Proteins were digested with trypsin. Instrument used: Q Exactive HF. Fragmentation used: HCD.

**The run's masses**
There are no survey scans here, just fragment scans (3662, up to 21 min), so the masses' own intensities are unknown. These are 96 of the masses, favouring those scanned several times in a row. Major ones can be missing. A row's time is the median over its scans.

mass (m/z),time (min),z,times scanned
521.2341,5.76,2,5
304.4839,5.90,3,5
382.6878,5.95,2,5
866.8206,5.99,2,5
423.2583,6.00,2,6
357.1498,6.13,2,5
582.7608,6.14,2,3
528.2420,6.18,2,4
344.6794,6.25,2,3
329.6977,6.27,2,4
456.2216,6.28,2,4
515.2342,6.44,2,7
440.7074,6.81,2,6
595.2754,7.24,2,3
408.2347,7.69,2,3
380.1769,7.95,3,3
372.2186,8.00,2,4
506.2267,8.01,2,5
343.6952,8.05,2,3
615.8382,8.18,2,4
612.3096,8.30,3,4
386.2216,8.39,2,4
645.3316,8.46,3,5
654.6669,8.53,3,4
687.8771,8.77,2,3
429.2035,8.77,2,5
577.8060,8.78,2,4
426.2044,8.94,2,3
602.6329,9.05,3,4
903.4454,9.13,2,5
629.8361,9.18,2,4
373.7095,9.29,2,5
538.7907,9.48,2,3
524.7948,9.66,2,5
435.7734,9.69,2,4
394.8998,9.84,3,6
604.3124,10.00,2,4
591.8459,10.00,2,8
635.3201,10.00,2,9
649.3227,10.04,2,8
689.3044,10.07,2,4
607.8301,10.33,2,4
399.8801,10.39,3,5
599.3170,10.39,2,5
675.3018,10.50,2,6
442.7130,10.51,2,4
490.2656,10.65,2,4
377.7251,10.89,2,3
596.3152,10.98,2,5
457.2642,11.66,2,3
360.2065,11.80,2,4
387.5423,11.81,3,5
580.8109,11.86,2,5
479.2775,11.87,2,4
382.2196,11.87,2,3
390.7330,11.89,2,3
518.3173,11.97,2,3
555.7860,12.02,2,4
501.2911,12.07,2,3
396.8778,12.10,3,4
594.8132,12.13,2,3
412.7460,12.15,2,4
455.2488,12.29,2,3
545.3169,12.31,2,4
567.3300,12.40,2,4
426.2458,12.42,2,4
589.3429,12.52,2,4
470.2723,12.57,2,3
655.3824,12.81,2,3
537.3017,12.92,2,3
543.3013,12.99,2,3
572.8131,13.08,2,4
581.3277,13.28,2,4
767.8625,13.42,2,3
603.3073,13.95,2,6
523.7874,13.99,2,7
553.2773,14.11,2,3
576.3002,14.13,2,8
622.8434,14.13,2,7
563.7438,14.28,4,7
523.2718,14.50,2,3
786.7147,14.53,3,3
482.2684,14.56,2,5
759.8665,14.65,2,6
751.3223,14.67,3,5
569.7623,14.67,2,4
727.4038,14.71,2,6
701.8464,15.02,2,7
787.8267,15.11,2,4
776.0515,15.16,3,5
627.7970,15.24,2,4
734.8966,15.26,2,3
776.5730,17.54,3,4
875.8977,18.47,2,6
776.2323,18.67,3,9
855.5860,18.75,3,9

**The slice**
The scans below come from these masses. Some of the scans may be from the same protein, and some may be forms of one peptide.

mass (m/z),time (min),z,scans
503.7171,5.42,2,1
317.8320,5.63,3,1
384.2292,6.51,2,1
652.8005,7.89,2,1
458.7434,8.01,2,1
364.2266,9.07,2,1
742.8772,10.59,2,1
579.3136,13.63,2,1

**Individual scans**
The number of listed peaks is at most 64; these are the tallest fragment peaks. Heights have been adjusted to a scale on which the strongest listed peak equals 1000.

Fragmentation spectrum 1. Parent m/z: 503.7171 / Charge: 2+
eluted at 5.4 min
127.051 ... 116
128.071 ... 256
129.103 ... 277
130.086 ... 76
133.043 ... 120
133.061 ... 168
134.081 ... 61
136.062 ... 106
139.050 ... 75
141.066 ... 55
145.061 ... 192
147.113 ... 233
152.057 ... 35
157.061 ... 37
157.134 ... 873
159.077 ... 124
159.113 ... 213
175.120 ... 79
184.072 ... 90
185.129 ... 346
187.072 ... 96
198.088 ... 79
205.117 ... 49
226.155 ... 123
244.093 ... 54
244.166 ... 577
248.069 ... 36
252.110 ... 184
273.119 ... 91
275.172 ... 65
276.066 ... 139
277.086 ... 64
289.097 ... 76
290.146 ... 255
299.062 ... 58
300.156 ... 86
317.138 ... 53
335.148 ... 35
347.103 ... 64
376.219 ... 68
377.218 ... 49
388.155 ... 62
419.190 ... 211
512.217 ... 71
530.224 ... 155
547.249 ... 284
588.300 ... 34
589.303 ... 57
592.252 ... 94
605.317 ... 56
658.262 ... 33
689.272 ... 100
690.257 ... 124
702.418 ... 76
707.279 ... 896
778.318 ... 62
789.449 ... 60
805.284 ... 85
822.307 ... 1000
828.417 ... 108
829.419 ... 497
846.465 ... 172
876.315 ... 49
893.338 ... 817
Sequence: LADC[+57.0215]QERD
How sure: secure
Alternative assignments: none
Matched peaks: 290.15 (y2 +RD); 419.19 (y3 +E); 547.25 (y4 +Q); 707.28 (y5 +C[+57.0215]); 822.31 (y6 +D); 893.34 (y7 +A); 185.13 (b2 +LA); 300.16 (b3 +D); 273.12 (y2-NH3); 530.22 (y4-NH3); 689.27 (y5-H2O); 690.26 (y5-NH3); 805.28 (y6-NH3); 876.32 (y7-NH3); 157.13 (a2); 159.08 (AD-CO internal); 187.07 (AD internal); 248.07 (DC[+57.0215]-CO internal); 276.07 (DC[+57.0215] internal); 289.10 (C[+57.0215]Q internal); 347.10 (ADC[+57.0215] internal); 133.04 (Imm-C(cam))

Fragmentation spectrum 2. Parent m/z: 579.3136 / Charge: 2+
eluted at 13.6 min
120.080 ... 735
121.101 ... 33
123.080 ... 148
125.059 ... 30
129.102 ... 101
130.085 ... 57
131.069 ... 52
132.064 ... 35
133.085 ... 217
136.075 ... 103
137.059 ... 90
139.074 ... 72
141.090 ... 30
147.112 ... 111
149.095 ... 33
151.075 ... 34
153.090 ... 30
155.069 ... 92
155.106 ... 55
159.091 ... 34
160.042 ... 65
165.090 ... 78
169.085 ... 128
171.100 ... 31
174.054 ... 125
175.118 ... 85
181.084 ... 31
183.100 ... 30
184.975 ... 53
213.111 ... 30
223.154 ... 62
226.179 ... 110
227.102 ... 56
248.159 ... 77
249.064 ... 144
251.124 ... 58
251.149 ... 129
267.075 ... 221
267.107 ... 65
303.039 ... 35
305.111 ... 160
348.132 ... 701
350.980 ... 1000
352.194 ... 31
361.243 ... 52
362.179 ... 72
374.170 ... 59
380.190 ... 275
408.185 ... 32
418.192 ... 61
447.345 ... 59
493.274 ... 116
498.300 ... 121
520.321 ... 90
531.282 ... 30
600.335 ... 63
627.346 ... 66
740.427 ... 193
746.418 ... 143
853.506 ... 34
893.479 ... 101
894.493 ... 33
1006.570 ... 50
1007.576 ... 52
Sequence: [+27.9949]-EFILEHLTK
How sure: probable
Alternative assignments: none
Matched peaks: 147.11 (y1 +K); 248.16 (y2 +T); 361.24 (y3 +L); 498.30 (y4 +H); 627.35 (y5 +E); 740.43 (y6 +L); 853.51 (y7 +I); 305.11 (b2 +[+27.9949]-EF); 418.19 (b3 +I); 531.28 (b4 +L); 129.10 (y1-H2O); 130.09 (y1-NH3); 352.19 (HLT internal); 362.18 (LEH-H2O internal); 380.19 (LEH internal); 493.27 (ILEH internal); 120.08 (Imm-F)

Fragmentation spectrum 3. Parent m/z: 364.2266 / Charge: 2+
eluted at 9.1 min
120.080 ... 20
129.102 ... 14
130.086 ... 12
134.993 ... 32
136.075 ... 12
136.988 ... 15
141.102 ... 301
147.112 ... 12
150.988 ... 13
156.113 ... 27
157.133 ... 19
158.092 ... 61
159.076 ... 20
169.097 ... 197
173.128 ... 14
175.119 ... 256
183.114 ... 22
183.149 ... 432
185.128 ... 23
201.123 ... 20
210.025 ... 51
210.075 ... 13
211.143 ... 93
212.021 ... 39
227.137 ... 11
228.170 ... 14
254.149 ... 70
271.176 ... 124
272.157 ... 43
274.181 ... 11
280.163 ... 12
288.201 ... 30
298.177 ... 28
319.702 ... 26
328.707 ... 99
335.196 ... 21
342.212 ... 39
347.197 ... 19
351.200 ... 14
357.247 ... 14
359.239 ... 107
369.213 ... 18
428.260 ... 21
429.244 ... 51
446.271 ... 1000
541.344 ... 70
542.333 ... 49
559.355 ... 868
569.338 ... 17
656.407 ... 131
Sequence: APLSALR
How sure: secure
Alternative assignments: none
Matched peaks: 175.12 (y1 +R); 288.20 (y2 +L); 359.24 (y3 +A); 446.27 (y4 +S); 559.36 (y5 +L); 656.41 (y6 +P); 328.71 (y6^2+); 169.10 (b2 +AP); 369.21 (b4 +LS); 158.09 (y1-NH3); 271.18 (y2-NH3); 342.21 (y3-NH3); 428.26 (y4-H2O); 429.24 (y4-NH3); 541.34 (y5-H2O); 542.33 (y5-NH3); 319.70 (y6-H2O^2+); 351.20 (b4-H2O); 141.10 (a2); 157.13 (AL-CO internal); 159.08 (SA internal); 173.13 (LS-CO internal); 183.11 (LS-H2O internal); 183.15 (PL-CO internal); 185.13 (AL internal); 201.12 (LS internal); 211.14 (PL internal); 254.15 (LSA-H2O internal); 272.16 (LSA internal); 280.16 (PLS-H2O internal); 298.18 (PLS internal)

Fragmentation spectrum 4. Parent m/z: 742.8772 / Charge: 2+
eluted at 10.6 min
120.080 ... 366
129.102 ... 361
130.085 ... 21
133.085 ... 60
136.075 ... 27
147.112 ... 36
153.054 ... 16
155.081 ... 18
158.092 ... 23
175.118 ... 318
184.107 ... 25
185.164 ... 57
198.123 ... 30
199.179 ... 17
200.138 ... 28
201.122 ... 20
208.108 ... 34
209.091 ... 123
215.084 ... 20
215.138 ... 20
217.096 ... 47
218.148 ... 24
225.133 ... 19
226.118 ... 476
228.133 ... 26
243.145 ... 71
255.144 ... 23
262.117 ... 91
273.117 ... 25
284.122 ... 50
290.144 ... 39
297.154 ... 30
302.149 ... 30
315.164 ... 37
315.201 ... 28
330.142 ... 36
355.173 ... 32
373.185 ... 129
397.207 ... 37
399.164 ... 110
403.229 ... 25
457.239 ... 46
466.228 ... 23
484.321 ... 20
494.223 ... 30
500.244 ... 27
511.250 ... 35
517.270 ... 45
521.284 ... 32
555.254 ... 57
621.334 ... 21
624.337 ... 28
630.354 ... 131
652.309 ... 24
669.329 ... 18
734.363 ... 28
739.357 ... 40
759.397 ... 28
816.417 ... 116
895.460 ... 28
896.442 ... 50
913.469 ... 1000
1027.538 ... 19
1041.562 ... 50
Sequence: [-17.0265]-QAFNKPGELNIDR
How sure: secure
Alternative assignments: none
Matched peaks: 175.12 (y1 +R); 290.14 (y2 +D); 403.23 (y3 +I); 517.27 (y4 +N); 630.35 (y5 +L); 759.40 (y6 +E); 816.42 (y7 +G); 913.47 (y8 +P); 457.24 (y8^2+); 1041.56 (y9 +K); 521.28 (y9^2+); 330.14 (b3 +[-17.0265]-QAF); 669.33 (b6 +NKP); 158.09 (y1-NH3); 273.12 (y2-NH3); 500.24 (y4-NH3); 895.46 (y8-H2O); 896.44 (y8-NH3); 555.25 (b5-NH3); 652.31 (b6-NH3); 155.08 (a2); 302.15 (a3); 734.36 (precursor-NH3^2+); 200.14 (LN-CO internal); 228.13 (LN internal); 243.15 (NK internal); 262.12 (FN internal); 284.12 (PGE internal); 397.21 (PGEL internal); 511.25 (PGELN internal); 120.08 (Imm-F)

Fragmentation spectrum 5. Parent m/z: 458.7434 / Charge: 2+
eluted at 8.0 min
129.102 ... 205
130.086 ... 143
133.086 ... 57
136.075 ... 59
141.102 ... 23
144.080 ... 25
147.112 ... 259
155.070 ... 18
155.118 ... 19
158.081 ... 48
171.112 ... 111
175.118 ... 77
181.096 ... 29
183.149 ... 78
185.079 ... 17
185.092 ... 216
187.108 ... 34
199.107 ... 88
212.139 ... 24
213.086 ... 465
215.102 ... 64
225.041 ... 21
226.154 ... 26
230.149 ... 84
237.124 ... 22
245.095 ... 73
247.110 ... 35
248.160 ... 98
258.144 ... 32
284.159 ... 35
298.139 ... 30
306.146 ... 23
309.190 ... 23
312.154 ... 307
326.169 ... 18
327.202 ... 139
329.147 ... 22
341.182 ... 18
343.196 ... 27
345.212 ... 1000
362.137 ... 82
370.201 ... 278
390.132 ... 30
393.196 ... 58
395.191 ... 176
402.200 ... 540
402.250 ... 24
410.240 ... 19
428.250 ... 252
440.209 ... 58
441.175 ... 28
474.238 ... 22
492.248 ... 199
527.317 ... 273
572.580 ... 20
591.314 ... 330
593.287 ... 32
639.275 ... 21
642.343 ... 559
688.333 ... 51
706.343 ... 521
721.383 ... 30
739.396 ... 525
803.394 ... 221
Sequence: IPDVM[+15.9949]PTK
How sure: secure
Alternative assignments: none
Matched peaks: 147.11 (y1 +K); 248.16 (y2 +T); 345.21 (y3 +P); 492.25 (y4 +M[+15.9949]); 591.31 (y5 +V); 706.34 (y6 +D); 803.39 (y7 +P); 402.20 (y7^2+); 326.17 (b3 +IPD); 129.10 (y1-H2O); 130.09 (y1-NH3); 230.15 (y2-H2O); 327.20 (y3-H2O); 428.25 (y4-CH4SO); 474.24 (y4-H2O); 527.32 (y5-CH4SO); 642.34 (y6-CH4SO); 688.33 (y6-H2O); 739.40 (y7-CH4SO); 370.20 (y7-CH4SO^2+); 393.20 (y7-H2O^2+); 183.15 (a2); 171.11 (PT-CO internal); 181.10 (PT-H2O internal); 185.09 (PD-CO internal); 187.11 (DV-CO internal); 199.11 (PT internal); 213.09 (PD internal); 215.10 (DV internal); 245.10 (M[+15.9949]P internal); 247.11 (VM[+15.9949] internal); 312.15 (PDV internal); 362.14 (DVM[+15.9949] internal)

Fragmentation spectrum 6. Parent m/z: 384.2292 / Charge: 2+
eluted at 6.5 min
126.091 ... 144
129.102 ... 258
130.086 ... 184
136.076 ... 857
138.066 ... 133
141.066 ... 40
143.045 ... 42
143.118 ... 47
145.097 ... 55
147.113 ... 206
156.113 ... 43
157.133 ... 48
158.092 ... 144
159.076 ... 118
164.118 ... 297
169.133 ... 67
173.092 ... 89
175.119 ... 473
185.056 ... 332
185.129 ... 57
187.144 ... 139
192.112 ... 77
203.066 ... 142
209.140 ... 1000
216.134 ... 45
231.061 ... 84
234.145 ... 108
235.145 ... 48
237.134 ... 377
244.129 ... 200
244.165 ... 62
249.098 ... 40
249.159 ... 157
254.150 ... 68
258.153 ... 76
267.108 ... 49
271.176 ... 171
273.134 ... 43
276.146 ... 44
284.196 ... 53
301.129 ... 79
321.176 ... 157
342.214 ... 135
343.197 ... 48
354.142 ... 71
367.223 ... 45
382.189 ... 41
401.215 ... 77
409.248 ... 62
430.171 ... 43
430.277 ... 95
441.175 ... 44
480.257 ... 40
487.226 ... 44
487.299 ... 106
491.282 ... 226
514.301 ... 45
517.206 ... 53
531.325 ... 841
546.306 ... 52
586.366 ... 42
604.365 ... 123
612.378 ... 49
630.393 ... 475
Sequence: HVTAALR
How sure: secure
Alternative assignments: none
Matched peaks: 175.12 (y1 +R); 430.28 (y4 +AAL); 531.33 (y5 +T); 630.39 (y6 +V); 237.13 (b2 +HV); 480.26 (b5 +TAA); 158.09 (y1-NH3); 271.18 (y2-NH3); 342.21 (y3-NH3); 514.30 (y5-NH3); 612.38 (y6-H2O); 209.14 (a2); 145.10 (TA-CO internal); 157.13 (AL-CO internal); 173.09 (TA internal); 185.13 (AL internal); 244.13 (TAA internal); 343.20 (VTAA internal)

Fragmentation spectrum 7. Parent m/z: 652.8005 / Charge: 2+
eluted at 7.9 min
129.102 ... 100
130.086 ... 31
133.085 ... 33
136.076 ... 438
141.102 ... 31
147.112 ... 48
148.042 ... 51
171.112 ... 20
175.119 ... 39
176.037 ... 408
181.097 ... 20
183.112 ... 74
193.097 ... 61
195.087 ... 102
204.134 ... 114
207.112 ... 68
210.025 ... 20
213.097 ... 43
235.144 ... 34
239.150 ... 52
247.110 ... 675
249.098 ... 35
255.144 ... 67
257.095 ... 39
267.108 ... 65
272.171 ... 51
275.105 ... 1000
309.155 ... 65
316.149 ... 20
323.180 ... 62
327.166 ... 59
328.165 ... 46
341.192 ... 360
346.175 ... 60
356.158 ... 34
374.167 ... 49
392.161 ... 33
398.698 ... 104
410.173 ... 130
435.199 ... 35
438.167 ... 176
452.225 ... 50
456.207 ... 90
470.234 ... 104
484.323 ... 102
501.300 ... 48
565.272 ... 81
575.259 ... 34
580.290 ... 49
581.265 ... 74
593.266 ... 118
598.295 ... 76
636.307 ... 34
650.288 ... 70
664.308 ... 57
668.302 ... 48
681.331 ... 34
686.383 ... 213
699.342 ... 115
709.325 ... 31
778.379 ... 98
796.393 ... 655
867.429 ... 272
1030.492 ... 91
Sequence: [+27.9949]-M[+15.9949]VYAPTQEHGK
How sure: probable
Alternative assignments: none
Matched peaks: 147.11 (y1 +K); 204.13 (y2 +G); 341.19 (y3 +H); 470.23 (y4 +E); 598.30 (y5 +Q); 699.34 (y6 +T); 796.39 (y7 +P); 398.70 (y7^2+); 867.43 (y8 +A); 1030.49 (y9 +Y); 176.04 (b1 +[+27.9949]-M[+15.9949]); 275.11 (b2 +V); 438.17 (b3 +Y); 129.10 (y1-H2O); 130.09 (y1-NH3); 323.18 (y3-H2O); 452.23 (y4-H2O); 581.27 (y5-NH3); 681.33 (y6-H2O); 778.38 (y7-H2O); 257.10 (b2-H2O); 374.17 (b3-CH4SO); 148.04 (a1); 247.11 (a2); 410.17 (a3); 195.09 (HG internal); 249.10 (EH-H2O internal); 267.11 (EH internal); 309.16 (PTQ-H2O internal); 327.17 (PTQ internal); 456.21 (PTQE internal); 593.27 (PTQEH internal); 650.29 (PTQEHG internal); 136.08 (Imm-Y)

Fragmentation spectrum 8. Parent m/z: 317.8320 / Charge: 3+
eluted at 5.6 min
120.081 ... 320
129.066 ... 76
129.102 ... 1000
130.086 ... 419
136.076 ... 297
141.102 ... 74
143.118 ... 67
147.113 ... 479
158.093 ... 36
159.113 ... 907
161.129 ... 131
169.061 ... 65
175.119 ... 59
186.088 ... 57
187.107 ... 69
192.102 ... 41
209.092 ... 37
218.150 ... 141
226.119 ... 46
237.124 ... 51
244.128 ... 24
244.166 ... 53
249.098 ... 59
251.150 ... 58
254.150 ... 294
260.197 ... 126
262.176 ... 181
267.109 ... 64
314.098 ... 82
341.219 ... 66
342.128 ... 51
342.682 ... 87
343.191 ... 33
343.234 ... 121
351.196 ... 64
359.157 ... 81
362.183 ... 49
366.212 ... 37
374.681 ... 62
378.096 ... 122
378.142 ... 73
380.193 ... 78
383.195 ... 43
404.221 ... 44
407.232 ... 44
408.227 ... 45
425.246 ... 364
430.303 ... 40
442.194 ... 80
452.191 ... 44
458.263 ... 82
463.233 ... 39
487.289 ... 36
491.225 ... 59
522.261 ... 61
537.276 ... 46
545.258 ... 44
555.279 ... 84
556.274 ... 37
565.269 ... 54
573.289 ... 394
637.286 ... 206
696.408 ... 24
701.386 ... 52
Sequence: SVKDDM[+15.9949]LK
How sure: secure
Alternative assignments: none
Matched peaks: 147.11 (y1 +K); 260.20 (y2 +L); 407.23 (y3 +M[+15.9949]); 522.26 (y4 +D); 637.29 (y5 +D); 383.20 (y6^2+ +K); 187.11 (b2 +SV); 545.26 (b5 +KDD); 129.10 (y1-H2O); 130.09 (y1-NH3); 343.23 (y3-CH4SO); 458.26 (y4-CH4SO); 573.29 (y5-CH4SO); 701.39 (y6-CH4SO); 351.20 (y6-CH4SO^2+); 374.68 (y6-NH3^2+); 159.11 (a2); 359.16 (KDD internal); 378.10 (DDM[+15.9949] internal)

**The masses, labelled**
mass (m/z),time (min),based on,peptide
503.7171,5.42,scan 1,LADC[+57.0215]QERD
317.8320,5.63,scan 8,SVKDDM[+15.9949]LK
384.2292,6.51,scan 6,HVTAALR
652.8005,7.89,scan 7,[+27.9949]-M[+15.9949]VYAPTQEHGK
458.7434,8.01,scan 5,IPDVM[+15.9949]PTK
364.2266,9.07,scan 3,APLSALR
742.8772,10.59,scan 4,[-17.0265]-QAFNKPGELNIDR
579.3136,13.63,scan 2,[+27.9949]-EFILEHLTK